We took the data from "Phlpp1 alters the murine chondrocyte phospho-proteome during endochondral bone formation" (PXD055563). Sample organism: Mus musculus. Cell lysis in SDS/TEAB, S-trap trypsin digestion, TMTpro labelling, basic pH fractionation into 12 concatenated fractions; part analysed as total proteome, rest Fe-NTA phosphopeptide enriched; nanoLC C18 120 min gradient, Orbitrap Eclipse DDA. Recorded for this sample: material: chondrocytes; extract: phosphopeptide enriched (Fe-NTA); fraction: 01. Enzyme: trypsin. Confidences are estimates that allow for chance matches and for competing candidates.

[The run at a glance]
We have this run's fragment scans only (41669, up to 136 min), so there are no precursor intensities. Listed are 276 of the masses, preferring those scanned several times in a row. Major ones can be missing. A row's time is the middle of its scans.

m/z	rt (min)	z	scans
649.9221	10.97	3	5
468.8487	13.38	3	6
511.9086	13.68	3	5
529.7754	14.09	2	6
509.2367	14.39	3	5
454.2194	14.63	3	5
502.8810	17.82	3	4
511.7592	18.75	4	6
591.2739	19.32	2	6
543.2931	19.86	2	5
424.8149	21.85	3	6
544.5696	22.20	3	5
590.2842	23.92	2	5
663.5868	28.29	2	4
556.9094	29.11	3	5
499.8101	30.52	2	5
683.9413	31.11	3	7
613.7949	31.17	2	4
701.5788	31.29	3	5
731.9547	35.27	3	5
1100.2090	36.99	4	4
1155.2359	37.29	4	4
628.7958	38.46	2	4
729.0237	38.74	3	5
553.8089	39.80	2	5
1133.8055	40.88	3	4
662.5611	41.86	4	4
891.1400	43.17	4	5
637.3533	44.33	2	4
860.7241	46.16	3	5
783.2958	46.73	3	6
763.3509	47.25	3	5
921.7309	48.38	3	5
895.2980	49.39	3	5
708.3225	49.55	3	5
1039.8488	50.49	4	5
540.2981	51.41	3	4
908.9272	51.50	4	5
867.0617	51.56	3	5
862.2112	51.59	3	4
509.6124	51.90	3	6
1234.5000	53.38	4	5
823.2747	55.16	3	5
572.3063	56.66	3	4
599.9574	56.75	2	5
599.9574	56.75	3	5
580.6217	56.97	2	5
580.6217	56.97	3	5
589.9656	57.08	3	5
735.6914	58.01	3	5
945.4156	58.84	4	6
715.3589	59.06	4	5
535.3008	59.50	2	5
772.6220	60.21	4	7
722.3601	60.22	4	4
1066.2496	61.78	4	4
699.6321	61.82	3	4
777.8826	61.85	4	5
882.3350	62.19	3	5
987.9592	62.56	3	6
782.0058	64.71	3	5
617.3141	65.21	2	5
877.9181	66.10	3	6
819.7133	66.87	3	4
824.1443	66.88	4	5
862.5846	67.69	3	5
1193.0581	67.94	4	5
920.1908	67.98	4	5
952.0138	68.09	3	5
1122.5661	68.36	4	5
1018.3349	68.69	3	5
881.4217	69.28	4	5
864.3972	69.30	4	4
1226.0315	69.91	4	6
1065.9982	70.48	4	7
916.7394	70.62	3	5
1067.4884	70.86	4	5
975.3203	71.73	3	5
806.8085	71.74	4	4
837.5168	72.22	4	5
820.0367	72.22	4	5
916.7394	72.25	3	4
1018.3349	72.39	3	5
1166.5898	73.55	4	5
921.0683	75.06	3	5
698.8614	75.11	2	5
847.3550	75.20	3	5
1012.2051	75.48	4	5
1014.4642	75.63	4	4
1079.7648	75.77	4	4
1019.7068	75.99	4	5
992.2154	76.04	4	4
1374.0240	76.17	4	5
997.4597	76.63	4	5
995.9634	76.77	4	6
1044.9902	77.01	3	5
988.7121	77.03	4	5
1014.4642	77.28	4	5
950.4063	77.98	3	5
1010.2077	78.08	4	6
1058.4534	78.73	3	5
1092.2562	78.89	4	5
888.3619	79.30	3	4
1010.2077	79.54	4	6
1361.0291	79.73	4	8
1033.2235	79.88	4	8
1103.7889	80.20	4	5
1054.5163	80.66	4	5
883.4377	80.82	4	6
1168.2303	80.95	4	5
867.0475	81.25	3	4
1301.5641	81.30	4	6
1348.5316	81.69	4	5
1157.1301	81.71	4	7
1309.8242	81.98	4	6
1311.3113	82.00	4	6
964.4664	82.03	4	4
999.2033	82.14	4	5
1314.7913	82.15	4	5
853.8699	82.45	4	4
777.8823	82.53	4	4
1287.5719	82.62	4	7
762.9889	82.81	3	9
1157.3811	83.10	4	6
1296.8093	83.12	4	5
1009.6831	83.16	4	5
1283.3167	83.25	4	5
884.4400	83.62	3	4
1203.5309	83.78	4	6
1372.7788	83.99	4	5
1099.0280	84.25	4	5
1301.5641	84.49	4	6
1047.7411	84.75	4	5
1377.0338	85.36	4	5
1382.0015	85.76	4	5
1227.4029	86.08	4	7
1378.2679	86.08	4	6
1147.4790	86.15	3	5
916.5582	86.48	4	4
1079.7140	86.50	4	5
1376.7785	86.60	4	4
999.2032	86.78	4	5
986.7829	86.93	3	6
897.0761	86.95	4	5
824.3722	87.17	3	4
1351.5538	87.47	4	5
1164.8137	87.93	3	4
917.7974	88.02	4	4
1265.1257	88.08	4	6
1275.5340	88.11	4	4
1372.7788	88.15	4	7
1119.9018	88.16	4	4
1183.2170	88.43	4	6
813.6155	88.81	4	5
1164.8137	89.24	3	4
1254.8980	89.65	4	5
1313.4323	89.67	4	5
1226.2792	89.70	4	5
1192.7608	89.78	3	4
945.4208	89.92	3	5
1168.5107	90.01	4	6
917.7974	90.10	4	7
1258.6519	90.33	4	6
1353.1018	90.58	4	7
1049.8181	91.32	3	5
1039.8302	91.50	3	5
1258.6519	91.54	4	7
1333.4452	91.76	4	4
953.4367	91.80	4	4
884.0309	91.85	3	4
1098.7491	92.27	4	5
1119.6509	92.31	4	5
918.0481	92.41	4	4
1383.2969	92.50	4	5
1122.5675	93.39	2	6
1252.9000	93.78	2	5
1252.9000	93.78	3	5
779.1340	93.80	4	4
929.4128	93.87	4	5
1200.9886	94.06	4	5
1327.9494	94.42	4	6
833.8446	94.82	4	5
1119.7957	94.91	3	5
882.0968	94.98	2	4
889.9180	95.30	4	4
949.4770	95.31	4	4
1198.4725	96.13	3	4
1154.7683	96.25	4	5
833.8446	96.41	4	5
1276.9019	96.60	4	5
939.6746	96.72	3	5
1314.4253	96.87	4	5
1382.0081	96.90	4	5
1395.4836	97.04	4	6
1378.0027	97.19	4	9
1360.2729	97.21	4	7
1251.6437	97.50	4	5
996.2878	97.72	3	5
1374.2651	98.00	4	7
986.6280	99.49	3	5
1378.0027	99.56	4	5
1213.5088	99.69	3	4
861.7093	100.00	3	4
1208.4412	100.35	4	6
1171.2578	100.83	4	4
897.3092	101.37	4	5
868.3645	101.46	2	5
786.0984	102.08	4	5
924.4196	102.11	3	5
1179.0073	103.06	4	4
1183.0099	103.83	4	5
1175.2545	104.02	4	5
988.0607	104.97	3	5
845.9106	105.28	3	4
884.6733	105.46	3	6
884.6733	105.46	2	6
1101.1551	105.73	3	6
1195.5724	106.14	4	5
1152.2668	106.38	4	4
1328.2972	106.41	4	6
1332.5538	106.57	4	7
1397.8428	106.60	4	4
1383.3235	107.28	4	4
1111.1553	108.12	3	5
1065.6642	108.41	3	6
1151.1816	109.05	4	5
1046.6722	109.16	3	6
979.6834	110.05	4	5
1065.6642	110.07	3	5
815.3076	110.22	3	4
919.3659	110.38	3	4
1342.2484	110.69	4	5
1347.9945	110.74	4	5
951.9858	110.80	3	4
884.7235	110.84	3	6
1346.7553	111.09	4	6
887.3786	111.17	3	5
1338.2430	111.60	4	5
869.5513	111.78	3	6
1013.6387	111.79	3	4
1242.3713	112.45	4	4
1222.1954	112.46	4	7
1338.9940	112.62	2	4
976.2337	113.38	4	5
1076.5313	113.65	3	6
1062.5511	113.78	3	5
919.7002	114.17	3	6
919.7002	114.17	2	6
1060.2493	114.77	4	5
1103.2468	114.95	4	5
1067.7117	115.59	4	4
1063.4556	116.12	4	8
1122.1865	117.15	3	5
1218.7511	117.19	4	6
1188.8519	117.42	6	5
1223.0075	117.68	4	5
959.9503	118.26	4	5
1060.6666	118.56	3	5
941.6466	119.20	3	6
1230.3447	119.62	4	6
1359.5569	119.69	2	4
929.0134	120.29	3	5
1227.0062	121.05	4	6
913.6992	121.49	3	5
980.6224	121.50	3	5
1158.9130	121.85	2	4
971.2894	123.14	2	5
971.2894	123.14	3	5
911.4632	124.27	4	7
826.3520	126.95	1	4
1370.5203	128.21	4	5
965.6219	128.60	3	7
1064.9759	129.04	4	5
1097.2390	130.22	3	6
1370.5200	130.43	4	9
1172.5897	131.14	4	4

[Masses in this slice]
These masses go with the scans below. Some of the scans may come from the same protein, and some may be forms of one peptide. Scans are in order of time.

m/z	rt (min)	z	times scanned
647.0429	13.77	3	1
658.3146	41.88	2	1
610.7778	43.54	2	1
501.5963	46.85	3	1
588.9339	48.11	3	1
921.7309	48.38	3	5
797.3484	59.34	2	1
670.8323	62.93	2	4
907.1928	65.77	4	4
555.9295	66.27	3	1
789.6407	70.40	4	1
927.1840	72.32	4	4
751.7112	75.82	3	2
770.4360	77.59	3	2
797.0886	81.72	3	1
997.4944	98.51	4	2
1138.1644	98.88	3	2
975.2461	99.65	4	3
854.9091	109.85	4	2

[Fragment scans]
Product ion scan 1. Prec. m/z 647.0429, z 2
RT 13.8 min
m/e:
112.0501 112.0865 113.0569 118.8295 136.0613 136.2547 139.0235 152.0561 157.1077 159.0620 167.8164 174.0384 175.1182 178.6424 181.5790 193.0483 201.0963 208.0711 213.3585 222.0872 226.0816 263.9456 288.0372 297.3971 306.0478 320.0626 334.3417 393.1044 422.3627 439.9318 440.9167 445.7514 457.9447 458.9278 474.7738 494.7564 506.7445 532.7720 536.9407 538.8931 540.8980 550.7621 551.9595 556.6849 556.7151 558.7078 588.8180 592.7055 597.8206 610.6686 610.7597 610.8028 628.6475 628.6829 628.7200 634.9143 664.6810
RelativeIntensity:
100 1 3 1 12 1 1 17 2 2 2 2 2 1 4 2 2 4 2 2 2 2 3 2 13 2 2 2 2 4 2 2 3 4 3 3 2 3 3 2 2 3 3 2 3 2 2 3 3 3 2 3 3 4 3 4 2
Top candidate: unassigned

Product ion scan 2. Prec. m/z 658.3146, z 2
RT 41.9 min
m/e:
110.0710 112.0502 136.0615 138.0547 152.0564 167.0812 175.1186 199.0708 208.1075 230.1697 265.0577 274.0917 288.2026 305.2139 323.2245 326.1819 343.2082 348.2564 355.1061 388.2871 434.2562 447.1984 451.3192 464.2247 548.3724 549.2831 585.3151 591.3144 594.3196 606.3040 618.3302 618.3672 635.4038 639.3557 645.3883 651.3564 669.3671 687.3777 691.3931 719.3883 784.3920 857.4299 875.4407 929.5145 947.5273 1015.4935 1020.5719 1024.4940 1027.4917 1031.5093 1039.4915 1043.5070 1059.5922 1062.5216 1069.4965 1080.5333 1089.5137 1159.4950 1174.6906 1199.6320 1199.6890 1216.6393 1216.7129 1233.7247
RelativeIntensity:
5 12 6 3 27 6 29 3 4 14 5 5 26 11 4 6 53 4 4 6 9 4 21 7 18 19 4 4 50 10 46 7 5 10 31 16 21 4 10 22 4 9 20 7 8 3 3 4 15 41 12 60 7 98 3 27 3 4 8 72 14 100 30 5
Top candidate: [+304.2071]-EDGLSS[+79.9663]PAR
Certainty: strong
Other possibilities: [+304.2071]-EDGLS[+79.9663]SPAR [very weak]
These differ only in where the modification sits.
Source protein: C2 domain-containing protein 3 (C2cd3, Q52KB6)
Annotation (best match):
- y1, 175.1186
- whole tag, 305.2139
- y3-NH3, 326.1819
- y3, 343.2082
- b1, 434.2562
- b2, 549.2831
- b3, 606.3040
- y7-H3PO4, 669.3671
- a4, 691.3931
- b4, 719.3883
- y8-H3PO4, 784.3920
- b6-H3PO4, 875.4407

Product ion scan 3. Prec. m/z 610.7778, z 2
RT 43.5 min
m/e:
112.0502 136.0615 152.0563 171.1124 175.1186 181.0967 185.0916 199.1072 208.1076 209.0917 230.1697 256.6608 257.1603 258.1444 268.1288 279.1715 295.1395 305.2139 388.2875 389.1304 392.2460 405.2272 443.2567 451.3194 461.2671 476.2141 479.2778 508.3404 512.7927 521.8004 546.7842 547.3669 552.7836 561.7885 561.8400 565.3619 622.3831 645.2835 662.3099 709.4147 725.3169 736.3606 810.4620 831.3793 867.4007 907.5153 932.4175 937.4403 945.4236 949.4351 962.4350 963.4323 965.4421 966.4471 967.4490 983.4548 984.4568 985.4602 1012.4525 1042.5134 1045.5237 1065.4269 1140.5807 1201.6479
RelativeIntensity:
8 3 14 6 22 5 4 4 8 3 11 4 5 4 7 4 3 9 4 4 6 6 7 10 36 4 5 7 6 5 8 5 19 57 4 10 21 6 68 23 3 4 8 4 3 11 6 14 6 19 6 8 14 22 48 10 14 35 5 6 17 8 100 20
Top candidate: [+304.2071]-SS[+79.9663]PC[+57.0215]MVR
Certainty: weak
Other possibilities: nothing close
Source protein: E3 ubiquitin-protein ligase CBL-B (Cblb, Q3TTA7), if the peptide is right
Annotation:
- y1, 175.1186
- y2-NH3, 257.1603
- whole tag, 305.2139
- int PC[+57.0215]M, 389.1304
- b1, 392.2460
- y3, 405.2272
- b2-H3PO4, 461.2671
- prec-H3PO4 2+, 561.7885
- y5-NH3, 645.2835
- y5, 662.3099

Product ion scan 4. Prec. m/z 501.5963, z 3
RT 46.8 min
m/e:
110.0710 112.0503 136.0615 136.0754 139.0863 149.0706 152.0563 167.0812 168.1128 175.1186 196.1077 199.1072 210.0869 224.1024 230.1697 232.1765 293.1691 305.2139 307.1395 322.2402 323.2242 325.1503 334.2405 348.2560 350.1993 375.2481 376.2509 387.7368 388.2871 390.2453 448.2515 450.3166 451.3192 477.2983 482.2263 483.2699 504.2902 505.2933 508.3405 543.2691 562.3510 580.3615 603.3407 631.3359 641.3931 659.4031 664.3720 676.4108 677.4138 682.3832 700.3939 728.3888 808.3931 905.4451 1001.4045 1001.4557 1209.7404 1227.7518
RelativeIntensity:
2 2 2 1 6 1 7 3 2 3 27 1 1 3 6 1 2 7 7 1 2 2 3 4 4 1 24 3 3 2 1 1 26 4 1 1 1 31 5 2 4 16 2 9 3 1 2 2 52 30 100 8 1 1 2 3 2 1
Top candidate: [+304.2071]-AEGS[+79.9663]PPEK[+304.2071]
Certainty: very strong
Other possibilities: nothing close
Source protein: Atxn7l2 protein (Atxn7l2, Q5HZJ2)
Annotation:
- whole tag, 305.2139
- a1, 348.2560
- b1, 376.2509
- y4 2+, 387.7368
- y1, 451.3192
- a2, 477.2983
- b2, 505.2933
- y2-H2O, 562.3510
- y2, 580.3615
- b4-H3PO4, 631.3359
- y3-H2O, 659.4031
- y3, 677.4138
- b5-H3PO4, 728.3888

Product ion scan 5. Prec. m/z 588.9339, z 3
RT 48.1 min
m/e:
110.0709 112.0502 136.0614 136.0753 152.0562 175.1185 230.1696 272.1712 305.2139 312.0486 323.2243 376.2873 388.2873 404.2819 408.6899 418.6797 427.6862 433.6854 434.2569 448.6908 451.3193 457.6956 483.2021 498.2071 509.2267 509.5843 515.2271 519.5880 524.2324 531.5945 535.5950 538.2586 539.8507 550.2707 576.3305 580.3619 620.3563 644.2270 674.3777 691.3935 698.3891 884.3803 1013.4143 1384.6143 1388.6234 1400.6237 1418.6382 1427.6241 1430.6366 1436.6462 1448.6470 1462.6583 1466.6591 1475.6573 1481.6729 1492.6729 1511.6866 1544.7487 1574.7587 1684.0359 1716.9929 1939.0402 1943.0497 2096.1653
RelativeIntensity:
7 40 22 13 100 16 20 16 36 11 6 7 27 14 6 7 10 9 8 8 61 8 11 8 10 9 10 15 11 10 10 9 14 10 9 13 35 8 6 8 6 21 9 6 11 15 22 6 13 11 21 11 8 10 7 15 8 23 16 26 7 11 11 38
Top candidate: unidentified

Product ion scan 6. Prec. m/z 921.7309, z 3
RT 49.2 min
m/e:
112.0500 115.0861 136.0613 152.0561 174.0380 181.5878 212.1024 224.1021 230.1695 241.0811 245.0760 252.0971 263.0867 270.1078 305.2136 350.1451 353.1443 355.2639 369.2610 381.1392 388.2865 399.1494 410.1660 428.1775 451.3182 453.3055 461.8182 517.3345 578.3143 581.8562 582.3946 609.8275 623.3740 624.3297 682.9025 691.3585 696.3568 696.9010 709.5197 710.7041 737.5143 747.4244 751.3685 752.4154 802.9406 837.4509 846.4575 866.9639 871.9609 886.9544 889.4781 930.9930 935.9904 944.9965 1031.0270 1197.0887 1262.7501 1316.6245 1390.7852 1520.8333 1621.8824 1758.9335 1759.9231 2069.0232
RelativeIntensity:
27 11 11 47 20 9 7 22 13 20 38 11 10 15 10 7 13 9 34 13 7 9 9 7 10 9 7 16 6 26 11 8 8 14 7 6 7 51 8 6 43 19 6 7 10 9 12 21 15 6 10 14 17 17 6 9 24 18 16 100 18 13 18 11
Top candidate: [+304.2071]-K[+304.2071]PAQET[+79.9663]EETSSQES[+79.9663]AEED
Certainty: moderate
Other possibilities: [+304.2071]-K[+304.2071]PAQET[+79.9663]EETSS[+79.9663]QESAEED [very weak]; [+304.2071]-K[+304.2071]PAQETEET[+79.9663]SSQES[+79.9663]AEED [very weak]
These differ only in where the modification sits.
Source protein: High mobility group protein HMGI-C (Hmga2, P52927)
Annotation (best match):
- y2-H2O, 245.0760
- y2, 263.0867
- whole tag, 305.2136
- b1 2+, 369.2610
- b3 2+, 453.3055
- b4 2+, 517.3345
- b5 2+, 581.8562
- b6-H3PO4 2+, 623.3740
- a1, 709.5197
- b1, 737.5143
- b8-H3PO4 2+, 752.4154
- b9-H3PO4 2+, 802.9406
- b10-H3PO4 2+, 846.4575

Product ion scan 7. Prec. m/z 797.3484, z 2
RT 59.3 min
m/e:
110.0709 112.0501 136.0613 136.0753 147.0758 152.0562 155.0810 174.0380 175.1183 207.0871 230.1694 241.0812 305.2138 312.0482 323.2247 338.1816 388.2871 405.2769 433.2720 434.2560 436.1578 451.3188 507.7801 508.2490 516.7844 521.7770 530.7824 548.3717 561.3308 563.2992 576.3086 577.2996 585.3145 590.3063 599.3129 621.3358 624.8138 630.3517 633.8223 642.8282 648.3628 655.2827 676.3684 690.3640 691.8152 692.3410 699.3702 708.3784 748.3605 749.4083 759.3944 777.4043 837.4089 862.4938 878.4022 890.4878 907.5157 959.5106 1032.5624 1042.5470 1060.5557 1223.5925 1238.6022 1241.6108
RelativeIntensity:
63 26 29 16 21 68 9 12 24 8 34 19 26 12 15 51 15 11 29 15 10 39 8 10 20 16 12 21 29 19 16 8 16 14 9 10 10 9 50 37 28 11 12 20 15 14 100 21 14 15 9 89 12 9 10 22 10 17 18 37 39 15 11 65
Top candidate: [+304.2071]-QQSEIS[+79.9663]THS[+79.9663]I
Certainty: strong
Other possibilities: [+304.2071]-QQSEIST[+79.9663]HS[+79.9663]I [very weak]
These differ only in where the modification sits.
Source protein: Ras GTPase-activating protein 3 (Rasa3, Q60790)
Annotation (best match):
- immonium H, 110.0709
- whole tag, 305.2138
- y3-H3PO4, 338.1816
- a1, 405.2769
- b1, 433.2720
- y3, 436.1578
- b2, 561.3308
- b8-H3PO4 2+, 599.3129
- b3-H2O, 630.3517
- b3, 648.3628
- prec-H3PO4 2+, 748.3605
- a4, 749.4083
- b4-H2O, 759.3944
- b4, 777.4043
- a5, 862.4938
- b5, 890.4878
- b6-H3PO4, 959.5106
- b7-H3PO4, 1060.5557

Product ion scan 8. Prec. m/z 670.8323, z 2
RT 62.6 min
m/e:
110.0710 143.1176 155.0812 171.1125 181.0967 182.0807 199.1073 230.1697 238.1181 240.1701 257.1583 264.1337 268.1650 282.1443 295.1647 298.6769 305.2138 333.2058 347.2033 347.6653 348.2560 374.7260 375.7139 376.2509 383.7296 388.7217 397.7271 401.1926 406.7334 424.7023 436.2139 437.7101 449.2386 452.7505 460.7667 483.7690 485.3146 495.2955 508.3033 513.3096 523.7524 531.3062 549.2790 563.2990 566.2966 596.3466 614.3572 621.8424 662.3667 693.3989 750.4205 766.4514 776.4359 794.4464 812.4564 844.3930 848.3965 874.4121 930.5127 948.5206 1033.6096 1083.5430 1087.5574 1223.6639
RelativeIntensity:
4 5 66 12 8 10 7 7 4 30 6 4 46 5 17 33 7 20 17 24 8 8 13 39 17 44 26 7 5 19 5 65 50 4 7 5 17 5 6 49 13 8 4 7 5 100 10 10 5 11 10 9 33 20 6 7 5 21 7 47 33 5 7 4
Top candidate: not identified

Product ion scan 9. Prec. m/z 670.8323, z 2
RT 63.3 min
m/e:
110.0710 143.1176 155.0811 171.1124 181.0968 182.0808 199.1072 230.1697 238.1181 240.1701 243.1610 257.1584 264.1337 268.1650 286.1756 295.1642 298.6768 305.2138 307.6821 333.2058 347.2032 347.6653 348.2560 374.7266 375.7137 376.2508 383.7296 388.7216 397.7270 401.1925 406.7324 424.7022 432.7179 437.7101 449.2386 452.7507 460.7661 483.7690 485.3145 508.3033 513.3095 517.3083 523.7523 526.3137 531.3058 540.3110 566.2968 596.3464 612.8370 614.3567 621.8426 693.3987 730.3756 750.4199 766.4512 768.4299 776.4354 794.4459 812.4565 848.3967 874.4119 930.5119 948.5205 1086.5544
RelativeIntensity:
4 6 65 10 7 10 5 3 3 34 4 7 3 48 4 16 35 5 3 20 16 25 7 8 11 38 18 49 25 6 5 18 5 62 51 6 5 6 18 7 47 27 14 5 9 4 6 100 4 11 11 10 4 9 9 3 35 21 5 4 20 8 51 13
Top candidate: unidentified

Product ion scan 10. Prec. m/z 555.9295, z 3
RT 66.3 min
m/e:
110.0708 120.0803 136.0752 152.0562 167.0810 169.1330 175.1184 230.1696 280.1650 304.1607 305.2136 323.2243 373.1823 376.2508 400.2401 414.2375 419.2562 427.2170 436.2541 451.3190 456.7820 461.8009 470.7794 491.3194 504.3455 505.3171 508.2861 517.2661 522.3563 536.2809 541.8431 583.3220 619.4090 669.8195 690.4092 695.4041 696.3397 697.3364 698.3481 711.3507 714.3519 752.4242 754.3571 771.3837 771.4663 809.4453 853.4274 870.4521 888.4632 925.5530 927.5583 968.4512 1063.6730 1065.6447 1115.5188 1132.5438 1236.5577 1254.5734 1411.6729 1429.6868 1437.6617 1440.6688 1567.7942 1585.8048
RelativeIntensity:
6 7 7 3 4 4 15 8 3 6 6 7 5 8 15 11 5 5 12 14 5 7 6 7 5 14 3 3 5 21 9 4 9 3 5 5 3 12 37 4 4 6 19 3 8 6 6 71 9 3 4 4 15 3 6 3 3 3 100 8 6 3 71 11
Top candidate: [+304.2071]-MFDVGGQRS[+79.9663]ER
Certainty: very strong
Other possibilities: nothing close
Source protein: Guanine nucleotide-binding protein G(i) subunit alpha-2 (Gnai2, P08752) (or a close relative)
Annotation:
- immonium F, 120.0803
- y1, 175.1184
- y2, 304.1607
- whole tag, 305.2136
- y3-H3PO4, 373.1823
- b1, 436.2541
- b2, 583.3220
- b3, 698.3481
- y7-H3PO4, 771.3837
- y8-H3PO4, 870.4521
- y10-H3PO4, 1132.5438

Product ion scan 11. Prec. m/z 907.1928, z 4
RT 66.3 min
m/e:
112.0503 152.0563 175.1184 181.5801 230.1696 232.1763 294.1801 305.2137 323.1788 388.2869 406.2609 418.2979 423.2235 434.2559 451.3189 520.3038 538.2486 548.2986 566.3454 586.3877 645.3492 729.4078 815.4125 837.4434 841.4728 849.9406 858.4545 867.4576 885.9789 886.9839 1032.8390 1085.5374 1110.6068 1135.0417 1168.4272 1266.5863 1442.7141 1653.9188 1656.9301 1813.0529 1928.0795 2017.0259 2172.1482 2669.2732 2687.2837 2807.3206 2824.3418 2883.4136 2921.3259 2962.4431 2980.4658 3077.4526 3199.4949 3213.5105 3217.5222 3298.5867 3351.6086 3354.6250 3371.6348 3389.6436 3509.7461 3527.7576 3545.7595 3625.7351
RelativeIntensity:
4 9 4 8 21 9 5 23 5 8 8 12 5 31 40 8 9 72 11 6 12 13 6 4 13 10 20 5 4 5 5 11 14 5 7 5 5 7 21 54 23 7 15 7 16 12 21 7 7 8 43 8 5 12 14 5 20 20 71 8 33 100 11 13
Top candidate: [+304.2071]-ENPPVEDSS[+79.9663]DEDDK[+304.2071]RNPGNLYDK[+304.2071]
Certainty: weak
Other possibilities: [+304.2071]-ENPPVEDS[+79.9663]SDEDDK[+304.2071]RNPGNLYDK[+304.2071] [weak]
These differ only in where the modification sits.
Source protein: Dolichyl-diphosphooligosaccharide--protein glycosyltransferase subunit STT3B (Stt3b, Q3TDQ1)
Annotation (best match):
- int PPV, 294.1801
- whole tag, 305.2137
- a1, 406.2609
- int PPVE, 423.2235
- b1, 434.2559
- y1, 451.3189
- a2, 520.3038
- int PPVED, 538.2486
- b2, 548.2986
- y2, 566.3454
- b3, 645.3492
- y3, 729.4078
- b5, 841.4728
- b7, 1085.5374
- y7, 1110.6068
- y10, 1813.0529
- y11, 1928.0795
- y13, 2172.1482
- y18-H3PO4, 2687.2837
- y20-H3PO4, 2883.4136
- b21-H3PO4, 2962.4431
- y21-H3PO4, 2980.4658
- b22-H3PO4, 3077.4526
- prec, 3625.7351

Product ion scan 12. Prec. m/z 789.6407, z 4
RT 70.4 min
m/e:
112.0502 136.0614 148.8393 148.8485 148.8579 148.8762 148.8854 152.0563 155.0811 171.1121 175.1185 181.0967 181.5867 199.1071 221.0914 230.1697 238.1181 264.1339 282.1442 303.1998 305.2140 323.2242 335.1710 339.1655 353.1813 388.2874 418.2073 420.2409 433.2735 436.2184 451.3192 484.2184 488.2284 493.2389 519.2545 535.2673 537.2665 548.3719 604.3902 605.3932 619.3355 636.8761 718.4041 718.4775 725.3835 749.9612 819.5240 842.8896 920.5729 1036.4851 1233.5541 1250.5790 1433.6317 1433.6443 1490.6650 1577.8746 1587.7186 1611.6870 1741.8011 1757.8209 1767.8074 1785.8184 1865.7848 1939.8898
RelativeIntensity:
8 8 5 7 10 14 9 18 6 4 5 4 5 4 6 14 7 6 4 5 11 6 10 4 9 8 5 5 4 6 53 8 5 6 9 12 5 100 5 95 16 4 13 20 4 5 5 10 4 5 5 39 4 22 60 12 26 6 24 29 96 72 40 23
Top candidate: [+304.2071]-DDERSEVDGGS[+79.9663]GPPTPGPTTTLGPK[+304.2071]
Certainty: strong
Other possibilities: [+304.2071]-DDERSEVDGGSGPPT[+79.9663]PGPTTTLGPK[+304.2071] [very weak]
These differ only in where the modification sits.
Source protein: Snf2-related CREBBP activator protein (Srcap, A0A087WQ44)
Annotation (best match):
- int GP, 155.0811
- int LG, 171.1121
- int PT-H2O, 181.0967
- int PT, 199.1071
- y3 2+, 303.1998
- whole tag, 305.2140
- int GPPT, 353.1813
- b1, 420.2409
- y1, 451.3192
- b2, 535.2673
- y2, 548.3719
- y3, 605.3932
- y10 2+, 636.8761
- y4, 718.4775
- y5, 819.5240
- b14-H3PO4 2+, 842.8896
- y6, 920.5729
- b6, 1036.4851
- b8-NH3, 1233.5541
- b8, 1250.5790
- b11-H3PO4, 1433.6443
- b12-H3PO4, 1490.6650
- b13-H3PO4, 1587.7186
- b15-H3PO4, 1785.8184
- b15-H2O, 1865.7848
- b17-H3PO4, 1939.8898

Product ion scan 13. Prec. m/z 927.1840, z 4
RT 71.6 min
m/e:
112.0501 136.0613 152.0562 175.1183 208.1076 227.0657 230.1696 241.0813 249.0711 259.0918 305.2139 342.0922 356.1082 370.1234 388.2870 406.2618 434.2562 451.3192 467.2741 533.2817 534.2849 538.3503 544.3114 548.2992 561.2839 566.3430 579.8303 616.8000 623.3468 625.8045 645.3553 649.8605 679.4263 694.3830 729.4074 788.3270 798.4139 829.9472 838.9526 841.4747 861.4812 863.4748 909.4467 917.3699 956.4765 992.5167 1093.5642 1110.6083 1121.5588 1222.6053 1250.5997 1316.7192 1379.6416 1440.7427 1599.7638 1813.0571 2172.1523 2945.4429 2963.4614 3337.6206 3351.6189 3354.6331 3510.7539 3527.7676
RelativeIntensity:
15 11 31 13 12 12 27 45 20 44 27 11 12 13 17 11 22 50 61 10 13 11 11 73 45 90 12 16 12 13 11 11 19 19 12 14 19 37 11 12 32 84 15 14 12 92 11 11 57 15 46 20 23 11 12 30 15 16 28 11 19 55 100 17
Top candidate: [+304.2071]-ENPPVEDS[+79.9663]S[+79.9663]DEDDK[+304.2071]RNPGNLYDK[+304.2071]
Certainty: strong
Other possibilities: nothing close
Source protein: Dolichyl-diphosphooligosaccharide--protein glycosyltransferase subunit STT3B (Stt3b, Q3TDQ1)
Annotation:
- whole tag, 305.2139
- a1, 406.2618
- b1, 434.2562
- y1, 451.3192
- b2, 548.2992
- y2, 566.3430
- b3, 645.3553
- y3, 729.4074
- b5, 841.4747
- y7, 1110.6083
- y10, 1813.0571
- y13, 2172.1523

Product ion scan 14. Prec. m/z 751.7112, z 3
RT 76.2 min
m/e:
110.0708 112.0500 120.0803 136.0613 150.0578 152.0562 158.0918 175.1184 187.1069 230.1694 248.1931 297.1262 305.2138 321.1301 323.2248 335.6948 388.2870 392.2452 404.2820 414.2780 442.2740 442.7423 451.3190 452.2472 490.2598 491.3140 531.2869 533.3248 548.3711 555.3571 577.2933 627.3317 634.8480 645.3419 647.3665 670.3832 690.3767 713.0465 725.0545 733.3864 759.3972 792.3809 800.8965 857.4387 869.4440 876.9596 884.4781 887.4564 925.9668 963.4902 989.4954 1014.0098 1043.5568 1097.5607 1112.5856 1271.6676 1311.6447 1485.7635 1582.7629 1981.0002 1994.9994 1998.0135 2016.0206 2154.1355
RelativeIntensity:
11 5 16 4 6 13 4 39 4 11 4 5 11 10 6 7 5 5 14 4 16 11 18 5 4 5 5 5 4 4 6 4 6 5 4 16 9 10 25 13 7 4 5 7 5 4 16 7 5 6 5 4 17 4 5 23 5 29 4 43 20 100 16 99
Top candidate: [+304.2071]-HLDVDLDRQS[+79.9663]LSSIDR
Certainty: very strong
Other possibilities: nothing close
Source protein: Brefeldin A-inhibited guanine nucleotide-exchange protein 2 (Arfgef2, A2A5R2)
Annotation:
- immonium H, 110.0708
- y1-NH3, 158.0918
- y1, 175.1184
- whole tag, 305.2138
- b3 2+, 335.6948
- a1, 414.2780
- b1, 442.2740
- b5 2+, 442.7423
- y4, 490.2598
- b2, 555.3571
- y5, 577.2933
- b8 2+, 634.8480
- b3, 670.3832
- y6, 690.3767
- b10-H3PO4 2+, 733.3864
- y7-H3PO4, 759.3972
- y13 2+, 792.3809
- y14-H3PO4 2+, 800.8965
- y15-H3PO4 2+, 857.4387
- b13-H3PO4 2+, 876.9596
- b5, 884.4781
- y8-H3PO4, 887.4564
- y9-H3PO4, 1043.5568
- b7, 1112.5856
- y11-H3PO4, 1271.6676
- y13-H3PO4, 1485.7635

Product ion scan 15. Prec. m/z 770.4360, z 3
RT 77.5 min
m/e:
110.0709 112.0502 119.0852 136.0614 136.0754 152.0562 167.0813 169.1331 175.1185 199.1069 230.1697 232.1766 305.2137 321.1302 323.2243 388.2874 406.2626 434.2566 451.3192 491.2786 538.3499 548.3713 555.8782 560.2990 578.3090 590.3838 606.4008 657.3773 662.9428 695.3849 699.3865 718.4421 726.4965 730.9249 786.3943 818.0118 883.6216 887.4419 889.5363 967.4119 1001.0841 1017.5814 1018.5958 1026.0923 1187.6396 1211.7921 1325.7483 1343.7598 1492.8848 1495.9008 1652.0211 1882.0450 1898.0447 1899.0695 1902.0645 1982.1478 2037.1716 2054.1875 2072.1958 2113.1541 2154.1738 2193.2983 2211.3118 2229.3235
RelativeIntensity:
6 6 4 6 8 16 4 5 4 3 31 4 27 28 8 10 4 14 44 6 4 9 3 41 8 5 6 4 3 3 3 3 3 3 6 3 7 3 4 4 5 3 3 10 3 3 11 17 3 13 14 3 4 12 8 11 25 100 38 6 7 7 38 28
Top candidate: [+304.2071]-EGS[+79.9663]PETLTNLK[+304.2071]K[+304.2071]
Certainty: strong
Other possibilities: nothing close
Source protein: Very-long-chain (3R)-3-hydroxyacyl-CoA dehydratase 3 (Hacd3, Q8K2C9)
Annotation:
- whole tag, 305.2137
- a1, 406.2626
- b1, 434.2566
- y1, 451.3192
- b2, 491.2786
- y4 2+, 555.8782
- b3-H3PO4, 560.2990
- y5 2+, 606.4008
- y6 2+, 662.9428
- b5-H3PO4, 786.3943
- y2, 883.6216
- b6-H3PO4, 887.4419
- y11-H3PO4 2+, 889.5363
- b6-H2O, 967.4119
- y5, 1211.7921
- y9, 1652.0211

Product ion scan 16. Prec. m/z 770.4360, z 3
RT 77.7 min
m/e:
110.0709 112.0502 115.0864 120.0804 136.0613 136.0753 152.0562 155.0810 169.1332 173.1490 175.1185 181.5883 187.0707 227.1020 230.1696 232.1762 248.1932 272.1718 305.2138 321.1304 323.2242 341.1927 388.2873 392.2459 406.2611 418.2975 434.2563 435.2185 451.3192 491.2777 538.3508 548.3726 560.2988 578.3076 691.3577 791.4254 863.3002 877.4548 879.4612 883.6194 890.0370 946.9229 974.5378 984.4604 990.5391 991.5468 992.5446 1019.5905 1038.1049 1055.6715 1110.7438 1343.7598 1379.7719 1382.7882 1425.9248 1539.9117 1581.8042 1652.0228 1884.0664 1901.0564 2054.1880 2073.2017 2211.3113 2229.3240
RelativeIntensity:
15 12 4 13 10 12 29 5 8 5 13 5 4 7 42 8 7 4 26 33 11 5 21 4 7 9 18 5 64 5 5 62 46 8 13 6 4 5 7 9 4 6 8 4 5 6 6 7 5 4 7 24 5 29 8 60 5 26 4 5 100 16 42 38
The same precursor as scan 15 and at about the same time. Recurring here: that scan's b1, b2, y1, y2 and y9.
Top candidate: [+304.2071]-EGS[+79.9663]PETLTNLK[+304.2071]K[+304.2071]
Certainty: strong
Other possibilities: [+304.2071]-EGSPET[+79.9663]LTNLK[+304.2071]K[+304.2071] [very weak]
These differ only in where the modification sits.
Source protein: Very-long-chain (3R)-3-hydroxyacyl-CoA dehydratase 3 (Hacd3, Q8K2C9)
Annotation (best match):
- whole tag, 305.2138
- a1, 406.2611
- b1, 434.2563
- y1, 451.3192
- b2, 491.2777
- b3-H3PO4, 560.2988
- y2, 883.6194
- y4, 1110.7438
- y7, 1425.9248
- y9, 1652.0228

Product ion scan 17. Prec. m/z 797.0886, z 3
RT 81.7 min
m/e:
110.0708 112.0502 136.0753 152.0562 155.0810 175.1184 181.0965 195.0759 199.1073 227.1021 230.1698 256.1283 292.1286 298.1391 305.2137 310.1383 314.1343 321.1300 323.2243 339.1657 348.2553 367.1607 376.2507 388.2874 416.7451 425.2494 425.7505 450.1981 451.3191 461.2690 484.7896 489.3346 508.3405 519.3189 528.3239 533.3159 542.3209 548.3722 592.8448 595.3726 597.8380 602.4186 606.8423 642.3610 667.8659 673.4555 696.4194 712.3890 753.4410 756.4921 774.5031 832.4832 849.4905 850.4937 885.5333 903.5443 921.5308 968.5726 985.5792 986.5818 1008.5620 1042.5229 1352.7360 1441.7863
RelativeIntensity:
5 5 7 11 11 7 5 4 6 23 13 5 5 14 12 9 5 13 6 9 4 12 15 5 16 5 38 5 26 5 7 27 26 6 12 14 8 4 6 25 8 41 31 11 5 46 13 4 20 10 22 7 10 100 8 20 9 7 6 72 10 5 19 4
Top candidate: [+304.2071]-ALLATET[+79.9663]PEASAPGTSGK[+304.2071]
Certainty: very strong
Other possibilities: nothing close
Source protein: Ribosomal L1 domain-containing protein 1 (Rsl1d1, Q8BVY0)
Annotation:
- int PG, 155.0810
- int PE-CO, 199.1073
- int PE, 227.1021
- int SAP, 256.1283
- int PEA, 298.1391
- whole tag, 305.2137
- a1, 348.2553
- b1, 376.2507
- y6-H2O 2+, 416.7451
- y6 2+, 425.7505
- y1, 451.3191
- y7 2+, 461.2690
- b2, 489.3346
- y2, 508.3405
- y3, 595.3726
- b3, 602.4186
- b4, 673.4555
- y4, 696.4194
- y5, 753.4410
- b5-H2O, 756.4921
- b5, 774.5031
- y6-H2O, 832.4832
- y6, 850.4937
- b6-H2O, 885.5333
- b6, 903.5443
- y7, 921.5308
- b7-H3PO4, 986.5818
- y8, 1008.5620
- b12-H3PO4, 1441.7863

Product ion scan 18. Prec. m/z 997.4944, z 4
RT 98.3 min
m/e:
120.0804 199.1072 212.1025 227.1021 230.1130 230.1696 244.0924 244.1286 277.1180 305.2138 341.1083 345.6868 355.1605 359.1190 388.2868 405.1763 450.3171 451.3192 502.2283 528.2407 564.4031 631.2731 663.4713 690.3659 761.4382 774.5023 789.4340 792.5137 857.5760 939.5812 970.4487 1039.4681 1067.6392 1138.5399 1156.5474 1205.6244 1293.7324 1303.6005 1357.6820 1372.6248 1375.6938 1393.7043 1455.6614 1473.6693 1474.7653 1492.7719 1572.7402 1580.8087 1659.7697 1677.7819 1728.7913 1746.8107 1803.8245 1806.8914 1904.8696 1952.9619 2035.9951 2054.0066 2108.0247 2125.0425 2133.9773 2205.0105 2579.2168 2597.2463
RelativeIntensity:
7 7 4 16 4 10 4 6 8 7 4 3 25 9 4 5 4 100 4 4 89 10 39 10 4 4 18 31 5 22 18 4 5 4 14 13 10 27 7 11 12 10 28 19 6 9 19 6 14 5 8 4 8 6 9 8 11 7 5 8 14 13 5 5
Top candidate: [+304.2071]-RC[+57.0215]S[+79.9663]VTSVESTVSSGTQTAIQDDPEQFEVIK[+304.2071]
Certainty: very strong
Other possibilities: nothing close
Source protein: Brefeldin A-inhibited guanine nucleotide-exchange protein 2 (Arfgef2, A2A5R2)
Annotation:
- immonium F, 120.0804
- int PE-CO, 199.1072
- int TQ-H2O, 212.1025
- int PE, 227.1021
- int TQ, 230.1130
- int QD, 244.0924
- int FE, 277.1180
- whole tag, 305.2138
- b3-H3PO4 2+, 345.6868
- int PEQ, 355.1605
- int QDD, 359.1190
- int EQF, 405.1763
- y1, 451.3192
- int PEQF, 502.2283
- y2, 564.4031
- int PEQFE, 631.2731
- y3, 663.4713
- b3-H3PO4, 690.3659
- y4-H2O, 774.5023
- b4-H3PO4, 789.4340
- y4, 792.5137
- y5, 939.5812
- b5-H2O, 970.4487
- y6, 1067.6392
- b7-H2O, 1156.5474
- b8-H3PO4, 1205.6244
- y8, 1293.7324
- b8, 1303.6005
- b9-H2O, 1372.6248
- b10-H3PO4, 1393.7043
- b10-H2O, 1473.6693
- b11-H3PO4, 1492.7719
- b11-H2O, 1572.7402
- b12-H2O, 1659.7697
- b12, 1677.7819
- b13-H2O, 1746.8107
- b14-H2O, 1803.8245
- b15-H2O, 1904.8696
- b16-H3PO4, 1952.9619
- b17-H3PO4, 2054.0066
- b18-H3PO4, 2125.0425
- b17-H2O, 2133.9773
- b18-H2O, 2205.0105

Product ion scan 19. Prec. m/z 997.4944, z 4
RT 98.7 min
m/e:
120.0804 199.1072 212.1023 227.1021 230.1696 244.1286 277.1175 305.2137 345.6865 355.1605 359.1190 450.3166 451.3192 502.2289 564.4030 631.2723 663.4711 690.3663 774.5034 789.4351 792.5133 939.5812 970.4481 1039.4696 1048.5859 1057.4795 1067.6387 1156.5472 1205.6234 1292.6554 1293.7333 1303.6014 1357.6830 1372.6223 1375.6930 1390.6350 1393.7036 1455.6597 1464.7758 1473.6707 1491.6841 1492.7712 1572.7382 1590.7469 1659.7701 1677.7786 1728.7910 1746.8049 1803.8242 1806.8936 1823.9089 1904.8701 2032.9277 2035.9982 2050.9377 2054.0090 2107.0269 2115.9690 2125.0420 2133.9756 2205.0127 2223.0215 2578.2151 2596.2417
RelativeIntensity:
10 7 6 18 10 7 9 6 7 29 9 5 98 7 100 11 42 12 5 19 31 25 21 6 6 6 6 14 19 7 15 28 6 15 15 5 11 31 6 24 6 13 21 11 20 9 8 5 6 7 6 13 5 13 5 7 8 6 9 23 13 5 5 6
Same precursor as scan 18 and at about the same time. Shared peaks include scan 18's b12, y1, y2, y3, y4, y5, y6 and y8.
Top candidate: [+304.2071]-RC[+57.0215]S[+79.9663]VTSVESTVSSGTQTAIQDDPEQFEVIK[+304.2071]
Certainty: very strong
Other possibilities: nothing close
Source protein: Brefeldin A-inhibited guanine nucleotide-exchange protein 2 (Arfgef2, A2A5R2)
Annotation:
- immonium F, 120.0804
- int PE-CO, 199.1072
- int PE, 227.1021
- int FE, 277.1175
- whole tag, 305.2137
- b3-H3PO4 2+, 345.6865
- int PEQ, 355.1605
- int QDD, 359.1190
- y1, 451.3192
- int PEQF, 502.2289
- y2, 564.4030
- int PEQFE, 631.2723
- y3, 663.4711
- b3-H3PO4, 690.3663
- y4-H2O, 774.5034
- b4-H3PO4, 789.4351
- y4, 792.5133
- y5, 939.5812
- b5-H2O, 970.4481
- b6-H2O, 1057.4795
- y6, 1067.6387
- b7-H2O, 1156.5472
- b8-H3PO4, 1205.6234
- b9-H3PO4, 1292.6554
- y8, 1293.7333
- b8, 1303.6014
- b9-H2O, 1372.6223
- b9, 1390.6350
- b10-H3PO4, 1393.7036
- b10-H2O, 1473.6707
- b10, 1491.6841
- b11-H3PO4, 1492.7712
- b11-H2O, 1572.7382
- b11, 1590.7469
- b12-H2O, 1659.7701
- b12, 1677.7786
- b13-H2O, 1746.8049
- b14-H2O, 1803.8242
- b15-H2O, 1904.8701
- b16-H2O, 2032.9277
- b16, 2050.9377
- b17-H3PO4, 2054.0090
- b18-H3PO4, 2125.0420
- b17-H2O, 2133.9756
- b18-H2O, 2205.0127
- b18, 2223.0215
- b22-H3PO4, 2596.2417

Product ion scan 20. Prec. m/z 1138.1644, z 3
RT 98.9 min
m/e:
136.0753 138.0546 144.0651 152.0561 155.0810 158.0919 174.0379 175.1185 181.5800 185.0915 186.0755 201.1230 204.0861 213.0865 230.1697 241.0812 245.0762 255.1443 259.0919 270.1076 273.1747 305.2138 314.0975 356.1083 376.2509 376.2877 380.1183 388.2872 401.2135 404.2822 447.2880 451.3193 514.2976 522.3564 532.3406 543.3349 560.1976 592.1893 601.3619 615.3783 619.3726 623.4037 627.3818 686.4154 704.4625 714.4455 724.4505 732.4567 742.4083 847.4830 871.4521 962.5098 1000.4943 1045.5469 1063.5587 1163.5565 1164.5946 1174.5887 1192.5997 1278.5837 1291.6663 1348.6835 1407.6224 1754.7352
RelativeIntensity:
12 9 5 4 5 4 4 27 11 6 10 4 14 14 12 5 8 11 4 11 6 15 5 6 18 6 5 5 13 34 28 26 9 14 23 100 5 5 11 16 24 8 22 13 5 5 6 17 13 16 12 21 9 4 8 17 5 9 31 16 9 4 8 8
Top candidate: [+304.2071]-VQSIDDTEVGPDYS[+79.9663]DEDYEEDIIEPR
Certainty: very strong
Other possibilities: nothing close
Source protein: C2 domain-containing protein 3 (C2cd3, Q52KB6)
Annotation:
- immonium Y, 136.0753
- int GP, 155.0810
- y1-NH3, 158.0919
- y1, 175.1185
- int PD-CO, 185.0915
- int SI, 201.1230
- int PD, 213.0865
- int EE-H2O, 241.0812
- int DE, 245.0762
- y2-NH3, 255.1443
- int EE, 259.0919
- int GPD, 270.1076
- whole tag, 305.2138
- a1, 376.2877
- y3, 401.2135
- b1, 404.2822
- y4, 514.2976
- b2, 532.3406
- b3-H2O, 601.3619
- b3, 619.3726
- y5, 627.3818
- a4, 704.4625
- b4-H2O, 714.4455
- b4, 732.4567
- y6, 742.4083
- b5, 847.4830
- y7, 871.4521
- b6, 962.5098
- y8, 1000.4943
- b7-H2O, 1045.5469
- b7, 1063.5587
- y9, 1163.5565
- b8-H2O, 1174.5887
- b8, 1192.5997
- y10, 1278.5837
- b9, 1291.6663
- b10, 1348.6835
- y11, 1407.6224
- y14-H3PO4, 1754.7352

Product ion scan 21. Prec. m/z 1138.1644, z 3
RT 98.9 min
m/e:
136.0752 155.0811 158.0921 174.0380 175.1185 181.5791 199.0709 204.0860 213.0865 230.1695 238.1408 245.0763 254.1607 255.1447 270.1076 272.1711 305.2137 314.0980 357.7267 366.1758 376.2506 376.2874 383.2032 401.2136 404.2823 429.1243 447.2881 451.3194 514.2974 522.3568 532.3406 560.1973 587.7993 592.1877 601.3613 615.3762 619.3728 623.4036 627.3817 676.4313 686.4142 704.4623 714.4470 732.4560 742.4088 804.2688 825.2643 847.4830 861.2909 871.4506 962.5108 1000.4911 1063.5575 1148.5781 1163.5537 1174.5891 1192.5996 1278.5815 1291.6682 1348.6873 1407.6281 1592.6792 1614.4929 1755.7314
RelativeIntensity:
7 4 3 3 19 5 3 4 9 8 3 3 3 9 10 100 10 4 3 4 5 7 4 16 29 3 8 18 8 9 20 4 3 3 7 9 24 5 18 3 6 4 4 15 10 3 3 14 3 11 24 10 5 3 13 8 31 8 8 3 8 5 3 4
Same precursor as scan 20 and at about the same time. The peaks in common include scan 20's y4, y5, y6, y7, y8, y9, y10 and y11.
Top candidate: [+304.2071]-VQSIDDTEVGPDYS[+79.9663]DEDYEEDIIEPR
Certainty: moderate
Other possibilities: [+304.2071]-VQSIDDTEVGPDY[+79.9663]SDEDYEEDIIEPR [very weak]
These differ only in where the modification sits.
Source protein: C2 domain-containing protein 3 (C2cd3, Q52KB6)
Annotation (best match):
- immonium Y, 136.0752
- int GP, 155.0811
- y1-NH3, 158.0921
- y1, 175.1185
- int PD, 213.0865
- int DE, 245.0763
- y2-H2O, 254.1607
- y2-NH3, 255.1447
- int GPD, 270.1076
- y2, 272.1711
- whole tag, 305.2137
- a1, 376.2874
- y3-H2O, 383.2032
- y3, 401.2136
- b1, 404.2823
- y4, 514.2974
- b2, 532.3406
- b3-H2O, 601.3613
- b3, 619.3728
- y5, 627.3817
- a4, 704.4623
- b4-H2O, 714.4470
- b4, 732.4560
- y6, 742.4088
- b5, 847.4830
- y7, 871.4506
- b6, 962.5108
- y8, 1000.4911
- b7, 1063.5575
- y9, 1163.5537
- b8-H2O, 1174.5891
- b8, 1192.5996
- y10, 1278.5815
- b9, 1291.6682
- b10, 1348.6873
- y11, 1407.6281

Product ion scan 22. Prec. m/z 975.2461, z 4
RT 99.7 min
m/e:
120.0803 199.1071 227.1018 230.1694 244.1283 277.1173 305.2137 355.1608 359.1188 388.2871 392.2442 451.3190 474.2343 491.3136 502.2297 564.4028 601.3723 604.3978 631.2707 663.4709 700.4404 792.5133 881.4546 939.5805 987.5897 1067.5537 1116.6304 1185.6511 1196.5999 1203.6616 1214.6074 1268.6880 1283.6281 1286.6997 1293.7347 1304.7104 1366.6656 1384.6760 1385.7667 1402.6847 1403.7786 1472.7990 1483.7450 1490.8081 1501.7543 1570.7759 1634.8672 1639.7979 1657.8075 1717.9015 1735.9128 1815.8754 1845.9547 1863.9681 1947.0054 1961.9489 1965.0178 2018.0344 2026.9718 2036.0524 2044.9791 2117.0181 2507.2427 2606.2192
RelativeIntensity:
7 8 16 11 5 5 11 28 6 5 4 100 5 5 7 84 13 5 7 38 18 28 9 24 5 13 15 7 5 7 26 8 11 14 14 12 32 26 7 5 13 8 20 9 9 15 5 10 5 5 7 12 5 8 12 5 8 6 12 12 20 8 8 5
Top candidate: [+304.2071]-RC[+47.9847]SVTSVESTVSSGTQTAIQDDPEQFEVIK[+304.2071]
Certainty: very weak
Other possibilities: nothing close
Source protein: Brefeldin A-inhibited guanine nucleotide-exchange protein 2 (Arfgef2, A2A5R2), if the peptide is right
Annotation:
- immonium F, 120.0803
- int PE-CO, 199.1071
- int PE, 227.1018
- int FE, 277.1173
- whole tag, 305.2137
- int PEQ, 355.1608
- int QDD, 359.1188
- y1, 451.3190
- int PEQF, 502.2297
- y2, 564.4028
- int PEQFE, 631.2707
- y3, 663.4709
- y4, 792.5133
- y5, 939.5805
- b7-H2O, 1067.5537
- b8, 1214.6074
- b9-H2O, 1283.6281
- y8, 1293.7347
- b10-H2O, 1384.6760
- b10, 1402.6847
- b11-H2O, 1483.7450
- b11, 1501.7543
- b12-H2O, 1570.7759
- b13-H2O, 1657.8075
- b15-H2O, 1815.8754
- b16, 1961.9489
- b17-H2O, 2044.9791

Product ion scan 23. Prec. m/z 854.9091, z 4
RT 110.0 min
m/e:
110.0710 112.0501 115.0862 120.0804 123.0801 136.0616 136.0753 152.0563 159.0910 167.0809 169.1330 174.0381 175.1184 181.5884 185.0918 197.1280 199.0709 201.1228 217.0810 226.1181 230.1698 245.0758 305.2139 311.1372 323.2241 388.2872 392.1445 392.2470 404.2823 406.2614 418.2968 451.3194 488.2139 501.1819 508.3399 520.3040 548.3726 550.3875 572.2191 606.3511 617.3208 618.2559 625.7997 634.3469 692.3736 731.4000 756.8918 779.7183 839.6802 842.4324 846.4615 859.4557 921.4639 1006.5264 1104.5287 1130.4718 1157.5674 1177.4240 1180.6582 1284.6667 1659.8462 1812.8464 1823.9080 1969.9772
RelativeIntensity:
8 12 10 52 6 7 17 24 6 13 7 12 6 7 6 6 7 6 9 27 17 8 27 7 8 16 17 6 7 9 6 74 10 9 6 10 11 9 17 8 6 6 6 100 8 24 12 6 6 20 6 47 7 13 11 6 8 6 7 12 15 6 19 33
Top candidate: [+304.2071]-TNNPQFDEVFYFEVTRPC[+57.0215]SYS[+79.9663]K[+304.2071]
Certainty: weak
Other possibilities: [+304.2071]-TNNPQFDEVFYFEVTRPC[+57.0215]S[+79.9663]YSK[+304.2071] [very weak]; [+304.2071]-TNNPQFDEVFYFEVT[+79.9663]RPC[+57.0215]SYSK[+304.2071] [very weak]
These differ only in where the modification sits.
Source protein: Ras GTPase-activating protein 3 (Rasa3, Q60790)
Annotation (best match):
- immonium F, 120.0804
- immonium Y, 136.0753
- int VT, 201.1228
- int DE-CO, 217.0810
- int PQ, 226.1181
- int DE, 245.0758
- whole tag, 305.2139
- int FY, 311.1372
- int FDE, 392.1445
- b1, 406.2614
- y1, 451.3194
- int PQFD, 488.2139
- b2, 520.3040
- a3, 606.3511
- b3-NH3, 617.3208
- b3, 634.3469
- y9-H3PO4 2+, 692.3736
- b4, 731.4000
- y10-H3PO4 2+, 756.8918
- b5-NH3, 842.4324
- b5, 859.4557
- b6, 1006.5264
- b7-NH3, 1104.5287
- y8-H3PO4, 1284.6667
- y11-H3PO4, 1659.8462
- y13-H3PO4, 1969.9772

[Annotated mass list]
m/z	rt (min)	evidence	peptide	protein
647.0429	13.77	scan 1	no label	-
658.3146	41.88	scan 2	[+304.2071]-EDGLSS[+79.9663]PAR (site uncertain)	C2cd3
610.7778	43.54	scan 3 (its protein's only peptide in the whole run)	[+304.2071]-SS[+79.9663]PC[+57.0215]MVR (only a guess)	Cblb, if the peptide is right (rests on one peptide)
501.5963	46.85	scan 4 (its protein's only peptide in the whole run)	[+304.2071]-AEGS[+79.9663]PPEK[+304.2071]	Atxn7l2 (rests on one peptide)
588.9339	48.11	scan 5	no label	-
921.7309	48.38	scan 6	[+304.2071]-K[+304.2071]PAQET[+79.9663]EETSSQES[+79.9663]AEED (site uncertain)	Hmga2
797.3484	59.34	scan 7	[+304.2071]-QQSEIS[+79.9663]THS[+79.9663]I (site uncertain)	Rasa3
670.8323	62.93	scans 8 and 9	no label	-
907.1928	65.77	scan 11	[+304.2071]-ENPPVEDSS[+79.9663]DEDDK[+304.2071]RNPGNLYDK[+304.2071] (site uncertain)	Stt3b
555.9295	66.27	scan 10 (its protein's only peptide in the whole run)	[+304.2071]-MFDVGGQRS[+79.9663]ER	Gnai2 (or a close relative) (rests on one peptide)
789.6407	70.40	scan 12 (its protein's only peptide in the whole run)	[+304.2071]-DDERSEVDGGS[+79.9663]GPPTPGPTTTLGPK[+304.2071] (site uncertain)	Srcap (rests on one peptide)
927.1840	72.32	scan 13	[+304.2071]-ENPPVEDS[+79.9663]S[+79.9663]DEDDK[+304.2071]RNPGNLYDK[+304.2071]	Stt3b
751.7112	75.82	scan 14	[+304.2071]-HLDVDLDRQS[+79.9663]LSSIDR	Arfgef2
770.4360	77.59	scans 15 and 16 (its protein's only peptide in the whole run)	[+304.2071]-EGS[+79.9663]PETLTNLK[+304.2071]K[+304.2071]	Hacd3 (rests on one peptide)
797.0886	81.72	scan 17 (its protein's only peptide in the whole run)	[+304.2071]-ALLATET[+79.9663]PEASAPGTSGK[+304.2071]	Rsl1d1 (rests on one peptide)
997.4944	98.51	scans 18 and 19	[+304.2071]-RC[+57.0215]S[+79.9663]VTSVESTVSSGTQTAIQDDPEQFEVIK[+304.2071]	Arfgef2
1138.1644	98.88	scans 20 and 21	[+304.2071]-VQSIDDTEVGPDYS[+79.9663]DEDYEEDIIEPR	C2cd3
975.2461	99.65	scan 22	[+304.2071]-RC[+47.9847]SVTSVESTVSSGTQTAIQDDPEQFEVIK[+304.2071] (only a guess)	Arfgef2, if the peptide is right
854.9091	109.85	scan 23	[+304.2071]-TNNPQFDEVFYFEVTRPC[+57.0215]SYS[+79.9663]K[+304.2071] (site uncertain)	Rasa3

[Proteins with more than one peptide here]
- Scans 2, 20 and 21: 2 peptides of C2 domain-containing protein 3 (C2cd3, Q52KB6). These scans cover residues 1805-1813 and 2026-2051 of its 2323 residues.
- Scans 7 and 23: 2 peptides of Ras GTPase-activating protein 3 (Rasa3, Q60790). These scans cover residues 189-210 and 825-834 of its 834 residues.
- Scans 14, 18 and 19: 2 peptides of Brefeldin A-inhibited guanine nucleotide-exchange protein 2 (Arfgef2, A2A5R2). These scans cover residues 619-648 and 1509-1524 of its 1792 residues. Scan 22 may belong here too.